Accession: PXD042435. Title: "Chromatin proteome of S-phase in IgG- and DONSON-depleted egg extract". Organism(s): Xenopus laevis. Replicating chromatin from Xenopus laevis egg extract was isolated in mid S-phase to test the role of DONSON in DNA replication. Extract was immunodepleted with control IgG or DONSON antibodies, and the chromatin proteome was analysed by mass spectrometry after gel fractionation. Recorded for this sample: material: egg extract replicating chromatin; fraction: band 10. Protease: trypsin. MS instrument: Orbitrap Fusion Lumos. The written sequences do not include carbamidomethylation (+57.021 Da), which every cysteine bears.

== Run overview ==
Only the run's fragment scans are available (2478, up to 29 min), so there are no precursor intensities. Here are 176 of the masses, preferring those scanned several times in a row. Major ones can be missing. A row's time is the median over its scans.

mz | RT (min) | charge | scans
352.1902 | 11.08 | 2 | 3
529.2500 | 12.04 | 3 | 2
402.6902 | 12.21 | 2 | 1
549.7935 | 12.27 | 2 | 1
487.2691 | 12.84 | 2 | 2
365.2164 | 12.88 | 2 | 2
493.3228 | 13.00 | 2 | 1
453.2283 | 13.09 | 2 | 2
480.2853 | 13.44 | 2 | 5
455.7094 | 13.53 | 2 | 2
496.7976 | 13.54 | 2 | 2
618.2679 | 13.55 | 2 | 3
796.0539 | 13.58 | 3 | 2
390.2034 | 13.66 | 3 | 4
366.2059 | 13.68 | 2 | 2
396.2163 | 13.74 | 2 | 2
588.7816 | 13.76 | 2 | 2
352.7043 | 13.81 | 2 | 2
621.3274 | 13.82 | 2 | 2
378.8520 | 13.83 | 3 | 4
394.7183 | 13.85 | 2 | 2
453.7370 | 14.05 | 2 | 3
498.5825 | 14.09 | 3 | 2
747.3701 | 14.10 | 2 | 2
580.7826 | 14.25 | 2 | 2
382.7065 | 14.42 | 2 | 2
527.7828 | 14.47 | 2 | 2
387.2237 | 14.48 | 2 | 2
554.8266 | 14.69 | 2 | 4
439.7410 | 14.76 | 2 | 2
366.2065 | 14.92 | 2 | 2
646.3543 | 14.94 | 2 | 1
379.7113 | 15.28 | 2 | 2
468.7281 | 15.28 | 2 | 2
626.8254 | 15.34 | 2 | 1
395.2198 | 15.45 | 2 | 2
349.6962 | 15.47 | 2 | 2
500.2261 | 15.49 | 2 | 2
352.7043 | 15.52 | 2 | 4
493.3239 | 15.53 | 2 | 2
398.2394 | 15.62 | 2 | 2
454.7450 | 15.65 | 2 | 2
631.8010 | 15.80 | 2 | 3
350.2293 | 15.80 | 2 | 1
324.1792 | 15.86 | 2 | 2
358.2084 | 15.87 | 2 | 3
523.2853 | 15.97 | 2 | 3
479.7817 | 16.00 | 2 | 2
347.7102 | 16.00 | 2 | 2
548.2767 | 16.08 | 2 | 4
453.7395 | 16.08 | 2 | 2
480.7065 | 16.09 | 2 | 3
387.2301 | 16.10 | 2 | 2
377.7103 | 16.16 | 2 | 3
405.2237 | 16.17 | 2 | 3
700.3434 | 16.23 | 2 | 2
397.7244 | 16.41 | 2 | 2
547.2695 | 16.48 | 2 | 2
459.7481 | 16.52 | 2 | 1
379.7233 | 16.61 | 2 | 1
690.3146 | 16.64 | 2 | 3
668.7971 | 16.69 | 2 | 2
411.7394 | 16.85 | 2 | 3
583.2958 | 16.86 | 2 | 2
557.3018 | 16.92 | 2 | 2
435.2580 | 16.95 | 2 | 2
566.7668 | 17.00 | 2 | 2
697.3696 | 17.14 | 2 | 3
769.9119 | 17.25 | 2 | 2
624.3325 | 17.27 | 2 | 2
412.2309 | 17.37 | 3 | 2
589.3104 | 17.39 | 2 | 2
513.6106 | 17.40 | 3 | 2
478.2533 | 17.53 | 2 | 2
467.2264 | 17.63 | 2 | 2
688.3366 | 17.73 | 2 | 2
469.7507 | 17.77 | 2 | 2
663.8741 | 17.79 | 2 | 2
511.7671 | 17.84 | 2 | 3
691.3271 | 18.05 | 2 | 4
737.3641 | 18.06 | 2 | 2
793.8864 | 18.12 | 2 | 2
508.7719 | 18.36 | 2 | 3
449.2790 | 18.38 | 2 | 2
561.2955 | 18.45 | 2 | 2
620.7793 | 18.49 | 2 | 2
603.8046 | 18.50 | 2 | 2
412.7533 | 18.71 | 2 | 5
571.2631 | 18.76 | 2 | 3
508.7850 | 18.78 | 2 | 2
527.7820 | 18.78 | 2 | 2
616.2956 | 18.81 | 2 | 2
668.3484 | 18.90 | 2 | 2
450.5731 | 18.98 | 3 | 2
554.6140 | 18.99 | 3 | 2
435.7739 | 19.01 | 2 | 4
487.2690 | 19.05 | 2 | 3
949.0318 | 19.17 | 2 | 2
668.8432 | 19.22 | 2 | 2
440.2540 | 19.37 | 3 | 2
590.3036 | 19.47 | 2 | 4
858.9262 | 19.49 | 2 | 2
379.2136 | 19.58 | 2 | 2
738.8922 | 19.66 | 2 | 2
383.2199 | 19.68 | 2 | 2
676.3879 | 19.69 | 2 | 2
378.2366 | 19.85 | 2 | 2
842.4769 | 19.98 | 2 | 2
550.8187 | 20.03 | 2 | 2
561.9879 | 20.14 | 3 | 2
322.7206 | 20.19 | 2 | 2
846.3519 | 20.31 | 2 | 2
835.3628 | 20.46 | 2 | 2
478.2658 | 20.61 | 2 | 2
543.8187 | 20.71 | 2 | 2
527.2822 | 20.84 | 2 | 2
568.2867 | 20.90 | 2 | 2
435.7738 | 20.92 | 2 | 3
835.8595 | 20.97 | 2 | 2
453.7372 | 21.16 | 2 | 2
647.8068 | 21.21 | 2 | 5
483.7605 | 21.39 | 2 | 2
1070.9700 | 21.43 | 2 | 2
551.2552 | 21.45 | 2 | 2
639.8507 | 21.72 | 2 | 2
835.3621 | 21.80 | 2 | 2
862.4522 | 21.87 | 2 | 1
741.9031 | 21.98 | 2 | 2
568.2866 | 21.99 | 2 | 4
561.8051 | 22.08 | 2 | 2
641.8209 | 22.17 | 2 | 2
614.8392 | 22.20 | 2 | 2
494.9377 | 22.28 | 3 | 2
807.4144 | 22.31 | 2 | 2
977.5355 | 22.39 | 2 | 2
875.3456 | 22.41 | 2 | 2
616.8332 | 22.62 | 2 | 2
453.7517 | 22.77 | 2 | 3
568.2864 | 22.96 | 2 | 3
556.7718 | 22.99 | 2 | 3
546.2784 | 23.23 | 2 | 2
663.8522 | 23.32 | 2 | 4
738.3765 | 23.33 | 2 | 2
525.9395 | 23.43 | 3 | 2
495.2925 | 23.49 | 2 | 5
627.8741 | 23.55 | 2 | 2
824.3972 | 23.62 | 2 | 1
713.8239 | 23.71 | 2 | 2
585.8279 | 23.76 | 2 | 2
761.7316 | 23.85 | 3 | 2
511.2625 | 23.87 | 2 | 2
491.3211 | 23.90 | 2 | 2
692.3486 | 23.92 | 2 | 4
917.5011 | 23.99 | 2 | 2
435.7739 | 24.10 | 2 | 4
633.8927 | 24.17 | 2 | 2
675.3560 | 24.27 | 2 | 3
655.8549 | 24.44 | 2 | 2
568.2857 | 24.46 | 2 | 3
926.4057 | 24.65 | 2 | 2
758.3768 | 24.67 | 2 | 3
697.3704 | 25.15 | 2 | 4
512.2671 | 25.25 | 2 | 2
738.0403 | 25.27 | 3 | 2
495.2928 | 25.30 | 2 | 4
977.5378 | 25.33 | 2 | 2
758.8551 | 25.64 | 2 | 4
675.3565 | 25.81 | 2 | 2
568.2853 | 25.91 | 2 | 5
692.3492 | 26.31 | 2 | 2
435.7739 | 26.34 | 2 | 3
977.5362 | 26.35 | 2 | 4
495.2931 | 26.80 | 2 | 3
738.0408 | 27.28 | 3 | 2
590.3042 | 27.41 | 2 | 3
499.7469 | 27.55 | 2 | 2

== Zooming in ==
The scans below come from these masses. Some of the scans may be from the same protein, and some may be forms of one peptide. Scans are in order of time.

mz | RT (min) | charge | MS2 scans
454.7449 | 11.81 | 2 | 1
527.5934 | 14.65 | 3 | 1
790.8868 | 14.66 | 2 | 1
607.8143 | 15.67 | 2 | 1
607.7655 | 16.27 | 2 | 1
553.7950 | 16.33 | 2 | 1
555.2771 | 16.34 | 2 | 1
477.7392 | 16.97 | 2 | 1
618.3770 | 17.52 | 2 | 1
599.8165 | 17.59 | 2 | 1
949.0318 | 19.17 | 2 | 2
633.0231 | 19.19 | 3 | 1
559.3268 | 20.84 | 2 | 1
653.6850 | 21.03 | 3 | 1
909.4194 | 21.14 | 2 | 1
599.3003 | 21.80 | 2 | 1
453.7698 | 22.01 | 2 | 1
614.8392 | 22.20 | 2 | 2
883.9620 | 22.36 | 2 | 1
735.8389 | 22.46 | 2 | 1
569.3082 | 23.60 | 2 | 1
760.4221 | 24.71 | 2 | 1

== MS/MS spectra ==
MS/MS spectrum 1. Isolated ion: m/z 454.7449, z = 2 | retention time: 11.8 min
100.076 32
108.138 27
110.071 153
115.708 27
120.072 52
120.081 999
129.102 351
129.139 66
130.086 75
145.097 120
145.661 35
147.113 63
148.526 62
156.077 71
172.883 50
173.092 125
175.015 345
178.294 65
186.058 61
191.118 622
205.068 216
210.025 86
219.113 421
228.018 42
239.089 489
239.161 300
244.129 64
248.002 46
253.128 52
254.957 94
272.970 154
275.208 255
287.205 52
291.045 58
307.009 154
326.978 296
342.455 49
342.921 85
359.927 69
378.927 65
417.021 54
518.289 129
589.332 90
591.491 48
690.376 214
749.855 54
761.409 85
Matched peaks: 120.08 -> immonium F, 129.10 -> y1-H2O, 130.09 -> y1-NH3, 145.10 -> internal AT-CO, 147.11 -> y1, 173.09 -> internal AT, 191.12 -> a2, 219.11 -> b2, 244.13 -> internal DK, 275.21 -> y2, 518.29 -> y5, 589.33 -> y6, 690.38 -> y7, 761.41 -> y8
Best candidate: FATAAGDKK [near certain]

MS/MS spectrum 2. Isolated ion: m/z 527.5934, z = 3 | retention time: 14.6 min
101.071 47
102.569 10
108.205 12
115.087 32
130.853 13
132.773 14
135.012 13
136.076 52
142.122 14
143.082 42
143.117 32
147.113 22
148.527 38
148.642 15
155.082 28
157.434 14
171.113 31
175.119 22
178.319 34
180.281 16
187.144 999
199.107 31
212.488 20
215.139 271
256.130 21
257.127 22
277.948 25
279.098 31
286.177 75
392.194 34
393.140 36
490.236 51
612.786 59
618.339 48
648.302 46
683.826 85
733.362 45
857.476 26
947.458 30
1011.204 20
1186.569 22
Matched peaks: 115.09 -> internal AA-CO, 136.08 -> immonium Y, 143.08 -> internal AA, 175.12 -> y1, 187.14 -> a2, 215.14 -> b2, 257.13 -> internal AAGG, 279.10 -> internal YD, 286.18 -> b3, 393.14 -> internal GGYD, 490.24 -> y4, 612.79 -> y11++, 618.34 -> y5, 648.30 -> y12++, 683.83 -> y13++, 733.36 -> y6, 947.46 -> y8
Best candidate: TLAAGGYDVDKNNSR [near certain]

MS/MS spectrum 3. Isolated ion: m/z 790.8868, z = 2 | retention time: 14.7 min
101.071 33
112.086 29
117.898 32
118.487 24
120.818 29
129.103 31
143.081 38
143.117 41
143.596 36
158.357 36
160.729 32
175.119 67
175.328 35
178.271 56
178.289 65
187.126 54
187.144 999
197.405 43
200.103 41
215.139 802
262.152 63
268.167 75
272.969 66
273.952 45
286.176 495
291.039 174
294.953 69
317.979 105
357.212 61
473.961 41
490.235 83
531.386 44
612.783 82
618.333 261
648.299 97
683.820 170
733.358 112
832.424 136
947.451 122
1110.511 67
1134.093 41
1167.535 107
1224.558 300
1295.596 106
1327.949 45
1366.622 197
The same neutral mass as scan 2, in a different charge state and at about the same time. The peaks in common include scan 2's y1, y4, y5, y6, y8, y11++, y12++ and y13++.
Matched peaks: 112.09 -> immonium R-NH3, 143.08 -> internal AA, 175.12 -> y1, 187.14 -> a2, 200.10 -> internal AAG, 215.14 -> b2, 262.15 -> y2, 268.17 -> b3-H2O, 286.18 -> b3, 357.21 -> b4, 490.24 -> y4, 612.78 -> y11++, 618.33 -> y5, 648.30 -> y12++, 683.82 -> y13++, 733.36 -> y6, 832.42 -> y7, 947.45 -> y8, 1110.51 -> y9, 1167.54 -> y10, 1224.56 -> y11, 1295.60 -> y12, 1366.62 -> y13
Best candidate: TLAAGGYDVDKNNSR [near certain]

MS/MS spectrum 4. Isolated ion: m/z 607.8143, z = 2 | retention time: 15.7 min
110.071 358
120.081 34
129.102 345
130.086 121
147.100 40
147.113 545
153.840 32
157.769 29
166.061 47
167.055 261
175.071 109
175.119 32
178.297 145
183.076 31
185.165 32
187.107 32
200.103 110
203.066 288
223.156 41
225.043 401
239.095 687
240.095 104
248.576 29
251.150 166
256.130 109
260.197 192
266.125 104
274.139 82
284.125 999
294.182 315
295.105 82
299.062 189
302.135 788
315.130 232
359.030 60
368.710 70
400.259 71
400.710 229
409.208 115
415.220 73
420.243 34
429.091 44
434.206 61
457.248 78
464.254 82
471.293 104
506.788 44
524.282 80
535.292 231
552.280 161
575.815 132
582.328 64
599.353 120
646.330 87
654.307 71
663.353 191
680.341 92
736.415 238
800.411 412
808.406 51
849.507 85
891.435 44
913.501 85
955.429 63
Matched peaks: 110.07 -> immonium H, 129.10 -> y1-H2O, 130.09 -> y1-NH3, 147.11 -> y1, 175.07 -> a2, 187.11 -> internal SV, 200.10 -> internal QA, 203.07 -> b2, 223.16 -> internal IH-CO, 251.15 -> internal IH, 260.20 -> y2, 266.13 -> internal HQ, 274.14 -> a3, 284.13 -> b3-H2O, 302.14 -> b3, 368.71 -> y7-CH4SO++, 400.26 -> y4-CH4SO, 400.71 -> y7++, 415.22 -> b4, 457.25 -> y8++, 464.25 -> y4, 471.29 -> y5-CH4SO, 506.79 -> y9++, 524.28 -> a5, 535.29 -> y5, 552.28 -> b5, 575.82 -> parent-CH4SO++, 599.35 -> y6-CH4SO, 646.33 -> y6-NH3, 663.35 -> y6, 680.34 -> b6, 736.42 -> y7-CH4SO, 800.41 -> y7, 808.41 -> b8, 891.44 -> b9-CH4SO, 913.50 -> y8, 955.43 -> b9
Best candidate: DSVIHQAGM[Oxidation]LK [near certain]

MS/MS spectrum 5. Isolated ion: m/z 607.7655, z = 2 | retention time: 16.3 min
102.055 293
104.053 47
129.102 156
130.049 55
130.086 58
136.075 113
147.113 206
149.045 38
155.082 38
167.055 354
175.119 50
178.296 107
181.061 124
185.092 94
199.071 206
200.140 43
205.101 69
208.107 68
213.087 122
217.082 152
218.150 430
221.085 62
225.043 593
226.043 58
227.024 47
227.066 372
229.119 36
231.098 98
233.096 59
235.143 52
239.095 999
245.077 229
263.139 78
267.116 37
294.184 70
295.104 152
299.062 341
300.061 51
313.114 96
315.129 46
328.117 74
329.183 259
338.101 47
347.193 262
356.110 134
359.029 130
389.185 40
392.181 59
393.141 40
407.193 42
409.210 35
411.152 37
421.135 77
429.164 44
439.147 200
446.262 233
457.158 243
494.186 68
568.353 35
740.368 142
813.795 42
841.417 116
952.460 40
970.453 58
Matched peaks: 102.06 -> a1, 104.05 -> immonium M, 129.10 -> y1-H2O, 130.09 -> y1-NH3, 136.08 -> immonium Y, 147.11 -> y1, 200.14 -> y2-H2O, 217.08 -> a2, 218.15 -> y2, 227.07 -> b2-H2O, 245.08 -> b2, 329.18 -> y3-H2O, 347.19 -> y3, 356.11 -> b3-H2O, 392.18 -> internal YVE, 446.26 -> y4, 457.16 -> b4-H2O, 740.37 -> y6, 841.42 -> y7, 970.45 -> y8
Best candidate: EDETMYVEAK [near certain]

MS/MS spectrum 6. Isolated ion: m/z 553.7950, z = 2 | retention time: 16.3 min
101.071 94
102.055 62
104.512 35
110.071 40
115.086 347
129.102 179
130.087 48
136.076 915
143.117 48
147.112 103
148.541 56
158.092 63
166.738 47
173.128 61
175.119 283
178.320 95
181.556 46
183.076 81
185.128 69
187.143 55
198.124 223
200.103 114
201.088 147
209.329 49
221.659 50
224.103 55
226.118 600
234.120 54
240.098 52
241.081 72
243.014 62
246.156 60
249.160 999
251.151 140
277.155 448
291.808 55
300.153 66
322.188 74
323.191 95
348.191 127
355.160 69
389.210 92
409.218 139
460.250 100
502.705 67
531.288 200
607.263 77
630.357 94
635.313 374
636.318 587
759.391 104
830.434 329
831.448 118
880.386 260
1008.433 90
Matched peaks: 102.06 -> immonium E, 129.10 -> y1-H2O, 130.09 -> y1-NH3, 136.08 -> immonium Y, 147.11 -> y1, 200.10 -> internal AAG, 249.16 -> a2, 277.16 -> b2, 300.15 -> internal AEV, 348.19 -> b3, 389.21 -> y4, 460.25 -> y5, 531.29 -> y6, 630.36 -> y7, 759.39 -> y8, 830.43 -> y9
Best candidate: YLAEVAAGNAK [near certain]

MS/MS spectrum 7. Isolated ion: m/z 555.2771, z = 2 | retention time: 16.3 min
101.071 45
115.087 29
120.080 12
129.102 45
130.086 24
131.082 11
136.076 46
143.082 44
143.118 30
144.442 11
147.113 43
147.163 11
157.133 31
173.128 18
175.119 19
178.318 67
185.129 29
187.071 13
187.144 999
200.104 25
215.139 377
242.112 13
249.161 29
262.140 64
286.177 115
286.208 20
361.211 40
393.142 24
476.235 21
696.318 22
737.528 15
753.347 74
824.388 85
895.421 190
Compared with scan 2, the neutral mass is about 471.22 Da lighter. The peaks in common include that scan's b2 and b3. Moved by the same mass: that scan's y6 to 262.14 (y2 here), y8 to 476.24 (y4 here).
Matched peaks: 115.09 -> internal AA-CO, 129.10 -> y1-H2O, 130.09 -> y1-NH3, 136.08 -> immonium Y, 143.08 -> internal AA, 147.11 -> y1, 157.13 -> internal LA-CO, 185.13 -> internal LA, 187.14 -> a2, 200.10 -> internal AAG, 215.14 -> b2, 262.14 -> y2, 286.18 -> b3, 361.21 -> y3, 393.14 -> internal GGYD, 476.24 -> y4, 696.32 -> y6, 753.35 -> y7, 824.39 -> y8, 895.42 -> y9
Best candidate: TLAAGGYDVDK [near certain]

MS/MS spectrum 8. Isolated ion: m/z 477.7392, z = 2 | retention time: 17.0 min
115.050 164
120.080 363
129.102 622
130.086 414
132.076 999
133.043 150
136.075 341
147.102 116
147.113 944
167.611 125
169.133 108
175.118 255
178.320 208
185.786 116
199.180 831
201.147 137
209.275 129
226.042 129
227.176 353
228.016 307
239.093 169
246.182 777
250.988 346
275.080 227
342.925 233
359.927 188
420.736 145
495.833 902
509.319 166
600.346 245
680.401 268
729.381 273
Matched peaks: 120.08 -> immonium F, 129.10 -> y1-H2O, 130.09 -> y1-NH3, 133.04 -> immonium C(cam), 147.11 -> y1, 246.18 -> y2, 275.08 -> b2, 680.40 -> y6
Best candidate: NCSSFIVK [very likely]

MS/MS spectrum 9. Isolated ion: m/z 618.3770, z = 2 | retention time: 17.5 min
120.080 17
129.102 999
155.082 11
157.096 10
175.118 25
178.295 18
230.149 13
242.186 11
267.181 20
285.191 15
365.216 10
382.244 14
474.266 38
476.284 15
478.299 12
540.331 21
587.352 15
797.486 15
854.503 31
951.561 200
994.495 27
Matched peaks: 129.10 -> a2, 155.08 -> internal PG, 157.10 -> b2, 175.12 -> y1, 267.18 -> b3-H2O, 285.19 -> b3, 365.22 -> b4-NH3, 382.24 -> b4, 474.27 -> y4, 476.28 -> y9++, 478.30 -> internal PGPIL, 540.33 -> y10++, 587.35 -> y5, 797.49 -> y7, 854.50 -> y8, 951.56 -> y9
Best candidate: GVKPGPILPTTR [near certain]

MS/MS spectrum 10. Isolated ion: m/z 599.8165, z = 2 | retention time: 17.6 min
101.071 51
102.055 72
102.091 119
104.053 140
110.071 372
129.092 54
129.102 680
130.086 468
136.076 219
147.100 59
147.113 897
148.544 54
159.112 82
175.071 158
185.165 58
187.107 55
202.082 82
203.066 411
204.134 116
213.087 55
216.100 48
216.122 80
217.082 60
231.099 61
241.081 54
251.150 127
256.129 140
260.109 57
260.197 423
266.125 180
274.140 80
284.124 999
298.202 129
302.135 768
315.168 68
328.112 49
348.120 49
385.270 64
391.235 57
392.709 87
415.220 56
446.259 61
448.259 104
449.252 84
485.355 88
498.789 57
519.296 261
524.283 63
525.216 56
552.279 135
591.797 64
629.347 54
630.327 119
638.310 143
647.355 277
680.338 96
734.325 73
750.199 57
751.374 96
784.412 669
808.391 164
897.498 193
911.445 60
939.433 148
Against scan 4, the neutral mass is about 16.00 Da lighter. The peaks in common include scan 4's b2, b3, b4, b5, b6, b8, y1 and y2. Moved by the same mass: scan 4's b9 to 939.43, y4 to 448.26, y5 to 519.30, y6 to 647.36, y7 to 784.41.
Matched peaks: 101.07 -> immonium Q, 104.05 -> immonium M, 110.07 -> immonium H, 129.10 -> y1-H2O, 130.09 -> y1-NH3, 147.11 -> y1, 159.11 -> internal SV-CO, 175.07 -> a2, 187.11 -> internal SV, 203.07 -> b2, 251.15 -> internal IH, 260.11 -> internal AGM, 260.20 -> y2, 266.13 -> internal HQ, 274.14 -> a3, 284.12 -> b3-H2O, 302.14 -> b3, 391.24 -> y3, 392.71 -> y7++, 415.22 -> b4, 448.26 -> y4, 449.25 -> y8++, 498.79 -> y9++, 519.30 -> y5, 524.28 -> a5, 552.28 -> b5, 630.33 -> y6-NH3, 647.36 -> y6, 680.34 -> b6, 751.37 -> b7, 784.41 -> y7, 808.39 -> b8, 897.50 -> y8, 911.45 -> a9, 939.43 -> b9
Best candidate: DSVIHQAGMLK [near certain]

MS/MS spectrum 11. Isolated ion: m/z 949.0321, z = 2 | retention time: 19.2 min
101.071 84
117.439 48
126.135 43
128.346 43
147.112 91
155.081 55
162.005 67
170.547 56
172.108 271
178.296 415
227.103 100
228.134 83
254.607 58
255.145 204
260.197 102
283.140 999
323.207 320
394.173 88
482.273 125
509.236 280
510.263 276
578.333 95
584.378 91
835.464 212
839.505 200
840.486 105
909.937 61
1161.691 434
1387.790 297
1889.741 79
Matched peaks: 101.07 -> a2, 147.11 -> y1, 228.13 -> b3, 260.20 -> y2, 283.14 -> internal PGQ, 323.21 -> internal PPK, 482.27 -> a6, 509.24 -> internal PGQPE, 510.26 -> b6, 584.38 -> y5, 835.46 -> y16++, 839.51 -> y8, 1161.69 -> y11, 1387.79 -> y13
Best candidate: AGVPGQPEPPKPSAPVQLK [very likely]

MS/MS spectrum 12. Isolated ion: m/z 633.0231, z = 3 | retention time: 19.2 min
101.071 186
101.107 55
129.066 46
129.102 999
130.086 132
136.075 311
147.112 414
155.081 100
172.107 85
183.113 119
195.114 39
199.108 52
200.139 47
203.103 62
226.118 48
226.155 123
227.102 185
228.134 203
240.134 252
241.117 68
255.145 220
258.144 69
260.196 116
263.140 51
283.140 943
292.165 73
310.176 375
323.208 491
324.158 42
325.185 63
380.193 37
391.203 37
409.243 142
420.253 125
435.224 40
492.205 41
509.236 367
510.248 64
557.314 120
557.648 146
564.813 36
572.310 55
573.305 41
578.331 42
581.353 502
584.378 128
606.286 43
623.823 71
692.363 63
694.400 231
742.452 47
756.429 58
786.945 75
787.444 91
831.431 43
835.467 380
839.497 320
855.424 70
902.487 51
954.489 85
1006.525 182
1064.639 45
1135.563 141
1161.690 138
The same neutral mass as scan 11, in a different charge state and at about the same time. Shared peaks include that scan's b3, y1, y2, y5, y8, y11 and y16++.
Matched peaks: 101.07 -> a2, 101.11 -> immonium K, 129.07 -> b2, 129.10 -> y1-H2O, 130.09 -> y1-NH3, 147.11 -> y1, 200.14 -> a3, 228.13 -> b3, 260.20 -> y2, 283.14 -> internal PGQ, 323.21 -> internal PPK, 324.16 -> internal PEP, 325.19 -> b4, 380.19 -> internal PGQP, 420.25 -> y8++, 509.24 -> internal PGQPE, 557.31 -> y16+++, 557.65 -> y16+++ M+1, 578.33 -> internal PPKPSA, 581.35 -> y11++, 584.38 -> y5, 606.29 -> internal PGQPEP, 694.40 -> y13++, 742.45 -> y7, 786.95 -> y15++, 787.44 -> y15++ M+1, 835.47 -> y16++, 839.50 -> y8, 1064.64 -> y10, 1161.69 -> y11
Best candidate: AGVPGQPEPPKPSAPVQLK [near certain]

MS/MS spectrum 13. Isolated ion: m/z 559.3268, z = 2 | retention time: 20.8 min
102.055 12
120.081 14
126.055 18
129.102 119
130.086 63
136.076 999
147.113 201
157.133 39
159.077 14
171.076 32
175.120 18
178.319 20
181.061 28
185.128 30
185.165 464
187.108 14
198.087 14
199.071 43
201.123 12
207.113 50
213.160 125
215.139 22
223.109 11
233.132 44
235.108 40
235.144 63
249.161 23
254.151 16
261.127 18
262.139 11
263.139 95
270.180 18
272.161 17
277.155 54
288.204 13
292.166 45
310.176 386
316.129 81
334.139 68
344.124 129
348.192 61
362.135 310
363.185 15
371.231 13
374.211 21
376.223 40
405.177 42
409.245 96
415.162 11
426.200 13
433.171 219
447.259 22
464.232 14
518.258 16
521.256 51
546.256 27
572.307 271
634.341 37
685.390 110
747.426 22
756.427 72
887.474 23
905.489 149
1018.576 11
Matched peaks: 129.10 -> y1-H2O, 130.09 -> y1-NH3, 147.11 -> y1, 185.17 -> a2, 213.16 -> b2, 254.15 -> internal IGT-H2O, 262.14 -> y2, 270.18 -> b3, 272.16 -> internal IGT, 363.19 -> y3, 371.23 -> b4, 374.21 -> y7++, 464.23 -> y4, 521.26 -> y5, 634.34 -> y6, 747.43 -> y7, 887.47 -> y9-H2O, 905.49 -> y9, 1018.58 -> y10
Best candidate: VIGTLLGTTDK [near certain]

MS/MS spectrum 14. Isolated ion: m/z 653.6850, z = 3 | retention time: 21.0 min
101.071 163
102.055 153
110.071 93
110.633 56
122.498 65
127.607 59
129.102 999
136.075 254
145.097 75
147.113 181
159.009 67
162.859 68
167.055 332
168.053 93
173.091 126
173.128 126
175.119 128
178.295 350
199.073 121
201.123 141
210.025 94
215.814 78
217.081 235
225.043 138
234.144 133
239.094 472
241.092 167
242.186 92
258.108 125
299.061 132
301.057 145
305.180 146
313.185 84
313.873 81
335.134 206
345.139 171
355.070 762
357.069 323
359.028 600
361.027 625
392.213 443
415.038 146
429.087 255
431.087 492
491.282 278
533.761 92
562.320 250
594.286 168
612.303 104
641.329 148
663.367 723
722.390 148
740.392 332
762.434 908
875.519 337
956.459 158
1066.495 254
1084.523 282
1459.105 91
Matched peaks: 101.07 -> immonium Q, 102.06 -> immonium E, 129.10 -> y1-H2O, 147.11 -> y1, 234.14 -> y2, 305.18 -> y3, 313.19 -> b3, 345.14 -> internal SEQ, 392.21 -> y4, 491.28 -> y5, 533.76 -> b11-H2O++, 562.32 -> y6, 641.33 -> b7, 663.37 -> y7, 740.39 -> b8, 762.43 -> y8, 875.52 -> y9, 956.46 -> b10, 1084.52 -> b11
Best candidate: KPSSGPSVSEQIVTAVSASK [near certain]

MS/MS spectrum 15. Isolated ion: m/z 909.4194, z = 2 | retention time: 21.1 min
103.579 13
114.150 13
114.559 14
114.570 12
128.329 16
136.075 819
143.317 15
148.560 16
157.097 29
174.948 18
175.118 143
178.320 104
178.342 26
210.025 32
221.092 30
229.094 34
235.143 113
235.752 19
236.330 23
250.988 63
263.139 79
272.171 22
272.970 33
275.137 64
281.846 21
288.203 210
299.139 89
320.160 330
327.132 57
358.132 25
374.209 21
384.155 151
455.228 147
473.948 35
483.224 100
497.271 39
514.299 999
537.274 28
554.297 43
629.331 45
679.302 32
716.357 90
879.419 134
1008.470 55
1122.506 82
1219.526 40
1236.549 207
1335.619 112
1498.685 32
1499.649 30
Matched peaks: 136.08 -> immonium Y, 157.10 -> b2, 175.12 -> y1, 221.09 -> internal GY, 229.09 -> internal NN, 235.14 -> internal YV-CO, 263.14 -> internal YV, 288.20 -> y2, 299.14 -> internal YY-CO, 320.16 -> b3, 327.13 -> internal YY, 384.16 -> internal GYY, 455.23 -> a4, 483.22 -> b4, 497.27 -> y4-NH3, 514.30 -> y4, 629.33 -> y5, 679.30 -> b6-NH3, 716.36 -> y6, 879.42 -> y7, 1008.47 -> y8, 1122.51 -> y9, 1219.53 -> y10-NH3, 1236.55 -> y10, 1335.62 -> y11, 1498.69 -> y12
Best candidate: VGYYVNNEYSDPELR [near certain]

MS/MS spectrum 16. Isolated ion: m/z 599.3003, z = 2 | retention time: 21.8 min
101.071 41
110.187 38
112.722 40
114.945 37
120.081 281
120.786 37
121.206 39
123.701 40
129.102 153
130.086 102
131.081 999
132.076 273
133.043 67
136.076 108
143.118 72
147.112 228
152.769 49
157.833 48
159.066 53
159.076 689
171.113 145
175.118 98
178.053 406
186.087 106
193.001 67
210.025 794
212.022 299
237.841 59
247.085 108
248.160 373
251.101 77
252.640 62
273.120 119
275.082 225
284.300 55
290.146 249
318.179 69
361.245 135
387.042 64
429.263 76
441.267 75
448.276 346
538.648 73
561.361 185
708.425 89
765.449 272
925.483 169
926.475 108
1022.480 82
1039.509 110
Matched peaks: 120.08 -> immonium F, 129.10 -> y1-H2O, 130.09 -> y1-NH3, 131.08 -> a2, 133.04 -> immonium C(cam), 147.11 -> y1, 159.08 -> b2, 186.09 -> internal AN, 247.09 -> internal NC-CO, 248.16 -> y2, 273.12 -> b3, 275.08 -> internal NC, 318.18 -> internal GFL, 361.25 -> y3, 448.28 -> y4, 561.36 -> y5, 708.43 -> y6, 765.45 -> y7, 925.48 -> y8
Best candidate: SANCGFLSLTK [near certain]

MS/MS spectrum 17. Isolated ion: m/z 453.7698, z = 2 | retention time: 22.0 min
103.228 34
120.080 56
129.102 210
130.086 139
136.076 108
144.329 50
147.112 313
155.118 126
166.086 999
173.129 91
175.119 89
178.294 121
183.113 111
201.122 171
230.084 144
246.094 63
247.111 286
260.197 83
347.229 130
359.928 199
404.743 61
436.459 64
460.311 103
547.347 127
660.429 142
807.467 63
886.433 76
Matched peaks: 129.10 -> y1-H2O, 130.09 -> y1-NH3, 147.11 -> y1, 183.11 -> b2-CH4SO, 247.11 -> b2, 260.20 -> y2, 347.23 -> y3, 460.31 -> y4, 547.35 -> y5, 660.43 -> y6, 807.47 -> y7
Best candidate: VM[Oxidation]ISISLK [near certain]

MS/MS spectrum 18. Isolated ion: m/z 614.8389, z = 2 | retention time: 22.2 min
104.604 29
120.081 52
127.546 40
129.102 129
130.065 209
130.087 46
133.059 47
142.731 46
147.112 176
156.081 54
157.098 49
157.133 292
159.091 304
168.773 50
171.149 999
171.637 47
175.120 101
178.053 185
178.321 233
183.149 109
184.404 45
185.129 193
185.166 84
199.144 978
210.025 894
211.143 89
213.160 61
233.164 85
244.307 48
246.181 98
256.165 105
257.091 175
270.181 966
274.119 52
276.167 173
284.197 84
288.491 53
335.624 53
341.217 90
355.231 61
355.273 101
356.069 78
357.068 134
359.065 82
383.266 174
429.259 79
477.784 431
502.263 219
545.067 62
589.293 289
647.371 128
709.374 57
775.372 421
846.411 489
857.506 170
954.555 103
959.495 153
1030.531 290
Matched peaks: 157.13 -> internal AI-CO, 159.09 -> immonium W, 171.15 -> a2, 175.12 -> y1, 185.13 -> internal AI, 199.14 -> b2, 256.17 -> internal AIA, 270.18 -> b3, 274.12 -> internal WS, 276.17 -> y2, 284.20 -> internal VAI, 355.27 -> a4, 383.27 -> b4, 502.26 -> y4, 589.29 -> y5, 775.37 -> y6, 846.41 -> y7, 959.50 -> y8, 1030.53 -> y9
Best candidate: VVAIAWSPETR [near certain]

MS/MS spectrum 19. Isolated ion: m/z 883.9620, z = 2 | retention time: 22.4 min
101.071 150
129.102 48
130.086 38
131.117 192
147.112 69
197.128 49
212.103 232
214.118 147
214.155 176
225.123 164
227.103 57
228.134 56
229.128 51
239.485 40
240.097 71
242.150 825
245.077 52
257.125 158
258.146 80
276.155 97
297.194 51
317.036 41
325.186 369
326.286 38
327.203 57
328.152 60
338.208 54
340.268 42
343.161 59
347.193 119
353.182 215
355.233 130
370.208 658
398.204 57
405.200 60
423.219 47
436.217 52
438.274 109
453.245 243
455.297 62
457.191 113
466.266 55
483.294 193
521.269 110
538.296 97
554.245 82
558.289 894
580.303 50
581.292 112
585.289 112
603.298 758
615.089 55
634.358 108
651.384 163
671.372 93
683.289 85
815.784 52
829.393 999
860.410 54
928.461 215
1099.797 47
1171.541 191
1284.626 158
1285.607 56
Matched peaks: 101.07 -> immonium Q, 129.10 -> y1-H2O, 130.09 -> y1-NH3, 147.11 -> y1, 197.13 -> internal VP, 214.16 -> a2, 225.12 -> b2-NH3, 227.10 -> internal PE, 228.13 -> internal LN, 229.13 -> internal QQ-CO, 242.15 -> b2, 257.13 -> internal QQ, 258.15 -> y2-H2O, 276.16 -> y2, 328.15 -> internal EPT, 343.16 -> internal NEV, 353.18 -> b3-NH3, 355.23 -> internal QLL, 370.21 -> b3, 405.20 -> y3, 455.30 -> a4, 457.19 -> internal EPTE, 466.27 -> b4-NH3, 483.29 -> b4, 554.25 -> internal PEPTE, 585.29 -> y5-H2O, 603.30 -> y5, 683.29 -> internal PEPTEE, 829.39 -> y7, 928.46 -> y8, 1171.54 -> y10, 1284.63 -> y11
Best candidate: LQQLLNEVPEPTEEK [near certain]

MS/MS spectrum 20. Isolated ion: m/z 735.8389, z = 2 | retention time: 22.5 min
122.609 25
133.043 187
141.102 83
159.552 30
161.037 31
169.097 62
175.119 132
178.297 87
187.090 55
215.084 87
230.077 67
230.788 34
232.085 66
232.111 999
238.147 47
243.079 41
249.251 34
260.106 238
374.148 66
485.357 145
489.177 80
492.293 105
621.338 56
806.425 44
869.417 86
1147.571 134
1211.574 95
Matched peaks: 133.04 -> a1, 175.12 -> y1, 230.08 -> internal ND, 232.11 -> a2, 260.11 -> b2, 374.15 -> b3, 489.18 -> b4, 492.29 -> y4, 621.34 -> y5, 869.42 -> y7, 1147.57 -> y10-CH4SO, 1211.57 -> y10
Best candidate: CVNDLTM[Oxidation]EGFLR [near certain]

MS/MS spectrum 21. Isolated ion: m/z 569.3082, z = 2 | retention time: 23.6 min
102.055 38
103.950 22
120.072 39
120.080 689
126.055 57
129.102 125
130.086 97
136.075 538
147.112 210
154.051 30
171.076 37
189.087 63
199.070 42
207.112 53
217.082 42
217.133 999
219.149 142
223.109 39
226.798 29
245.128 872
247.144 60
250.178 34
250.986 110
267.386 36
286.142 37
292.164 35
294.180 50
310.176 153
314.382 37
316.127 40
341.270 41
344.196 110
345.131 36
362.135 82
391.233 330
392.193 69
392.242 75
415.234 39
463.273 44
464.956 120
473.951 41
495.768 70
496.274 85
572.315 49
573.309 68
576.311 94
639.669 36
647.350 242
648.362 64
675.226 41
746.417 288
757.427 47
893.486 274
Matched peaks: 120.08 -> immonium F, 129.10 -> y1-H2O, 130.09 -> y1-NH3, 147.11 -> y1, 217.13 -> a2, 219.15 -> internal FV-CO, 245.13 -> b2, 247.14 -> internal FV, 294.18 -> y2, 344.20 -> internal PFV, 391.23 -> y3, 392.19 -> b3, 415.23 -> internal PFVA, 495.77 -> y9++, 496.27 -> y9++ M+1, 576.31 -> y5, 647.35 -> y6, 746.42 -> y7, 893.49 -> y8
Best candidate: FPFVAGQPFK [near certain]

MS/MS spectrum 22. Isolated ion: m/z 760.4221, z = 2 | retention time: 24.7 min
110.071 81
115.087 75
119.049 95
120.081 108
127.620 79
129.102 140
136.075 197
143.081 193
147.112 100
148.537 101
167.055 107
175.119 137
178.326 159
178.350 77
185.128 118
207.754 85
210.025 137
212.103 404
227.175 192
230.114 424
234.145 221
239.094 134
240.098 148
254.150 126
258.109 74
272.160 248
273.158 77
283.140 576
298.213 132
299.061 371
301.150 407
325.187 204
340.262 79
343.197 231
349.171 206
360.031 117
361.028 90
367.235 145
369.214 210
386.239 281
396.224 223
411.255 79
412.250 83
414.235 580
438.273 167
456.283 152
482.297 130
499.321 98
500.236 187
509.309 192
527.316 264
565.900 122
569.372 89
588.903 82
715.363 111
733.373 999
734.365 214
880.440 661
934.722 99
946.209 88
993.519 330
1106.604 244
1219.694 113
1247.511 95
Matched peaks: 115.09 -> a2, 120.08 -> immonium F, 129.10 -> y1-H2O, 143.08 -> b2, 147.11 -> y1, 185.13 -> internal AL, 212.10 -> b3-H2O, 227.18 -> internal LL, 230.11 -> b3, 234.15 -> y2, 254.15 -> internal SAL-H2O, 272.16 -> internal SAL, 273.16 -> a4, 283.14 -> b4-H2O, 298.21 -> internal ALL, 301.15 -> b4, 340.26 -> internal LLL, 343.20 -> internal ASAL, 349.17 -> y3, 386.24 -> a5, 396.22 -> b5-H2O, 414.24 -> b5, 499.32 -> a6, 500.24 -> internal PSSID, 509.31 -> b6-H2O, 527.32 -> b6, 715.36 -> y7-H2O, 733.37 -> y7, 880.44 -> y8, 993.52 -> y9, 1106.60 -> y10, 1219.69 -> y11
Best candidate: AASALLLFPSSIDSK [near certain]

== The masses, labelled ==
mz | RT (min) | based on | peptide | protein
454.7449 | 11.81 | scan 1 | FATAAGDKK | nup37.L
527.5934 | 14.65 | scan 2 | TLAAGGYDVDKNNSR | Histone H1A (P06892)
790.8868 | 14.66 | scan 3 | TLAAGGYDVDKNNSR | Histone H1A (P06892)
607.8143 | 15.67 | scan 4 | DSVIHQAGM[Oxidation]LK | arpc2-b (or a close relative)
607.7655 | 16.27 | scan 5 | EDETMYVEAK | arpc2-b
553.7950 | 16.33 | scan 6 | YLAEVAAGNAK | ywhaz
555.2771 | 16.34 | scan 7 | TLAAGGYDVDK | Histone H1A (P06892)
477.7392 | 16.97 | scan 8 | NCSSFIVK | Large ribosomal subunit protein eL28 (A0A974CGN8)
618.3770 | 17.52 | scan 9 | GVKPGPILPTTR | elk4.S
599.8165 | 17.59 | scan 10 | DSVIHQAGMLK | arpc2-b (or a close relative)
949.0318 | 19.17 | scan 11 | AGVPGQPEPPKPSAPVQLK | lgals3.L
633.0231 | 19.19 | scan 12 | AGVPGQPEPPKPSAPVQLK | lgals3.L
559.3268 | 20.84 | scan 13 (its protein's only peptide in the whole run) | VIGTLLGTTDK | EIF3F (rests on one peptide)
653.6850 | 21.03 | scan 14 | KPSSGPSVSEQIVTAVSASK | Histone H1A (P06892)
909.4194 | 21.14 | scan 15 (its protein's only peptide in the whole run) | VGYYVNNEYSDPELR | asf1ab (rests on one peptide)
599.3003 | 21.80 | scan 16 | SANCGFLSLTK | birc5.1-a
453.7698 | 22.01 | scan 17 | VM[Oxidation]ISISLK | arpc2-b
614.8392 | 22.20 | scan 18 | VVAIAWSPETR | nup37.L
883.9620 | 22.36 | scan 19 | LQQLLNEVPEPTEEK | elk4.S
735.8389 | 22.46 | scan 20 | CVNDLTM[Oxidation]EGFLR | birc5.1-a (or a close relative)
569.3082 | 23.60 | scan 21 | FPFVAGQPFK | lgals3.L
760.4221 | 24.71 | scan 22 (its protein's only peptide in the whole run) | AASALLLFPSSIDSK | fancf.L (rests on one peptide)

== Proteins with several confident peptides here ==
- Scans 1 and 18: 2 peptides of Nucleoporin Nup37 (nup37.L, Q66IZ6). These scans cover residues 75-85 and 95-103 of its 326 residues.
- Scans 2, 3, 7 and 14: 3 peptides of Histone H1A (P06892). These scans cover residues 39-58 and 71-85 of its 210 residues.
- Scans 4, 5, 10 and 17: 3 peptides of Actin-related protein 2/3 complex subunit 2-B (arpc2-b, Q6IRB1). These scans cover residues 55-62, 107-117 and 148-157 of its 300 residues. 1 of the peptides could also come from a close relative.
- Scans 9 and 19: 2 peptides of ELK4, ETS transcription factor S homeolog isoform X1 (elk4.S, A0A8J1MC10). These scans cover residues 368-379 and 386-400 of its 660 residues.
- Scans 11, 12 and 21: 2 peptides of Galectin (lgals3.L, Q7ZSY1). These scans cover residues 108-126 and 201-210 of its 261 residues.
- Scans 16 and 20: 2 peptides of Baculoviral IAP repeat-containing protein 5.1-A (birc5.1-a, Q8JGN5). These scans cover residues 90-112 of its 160 residues. 1 of the peptides could also come from a close relative.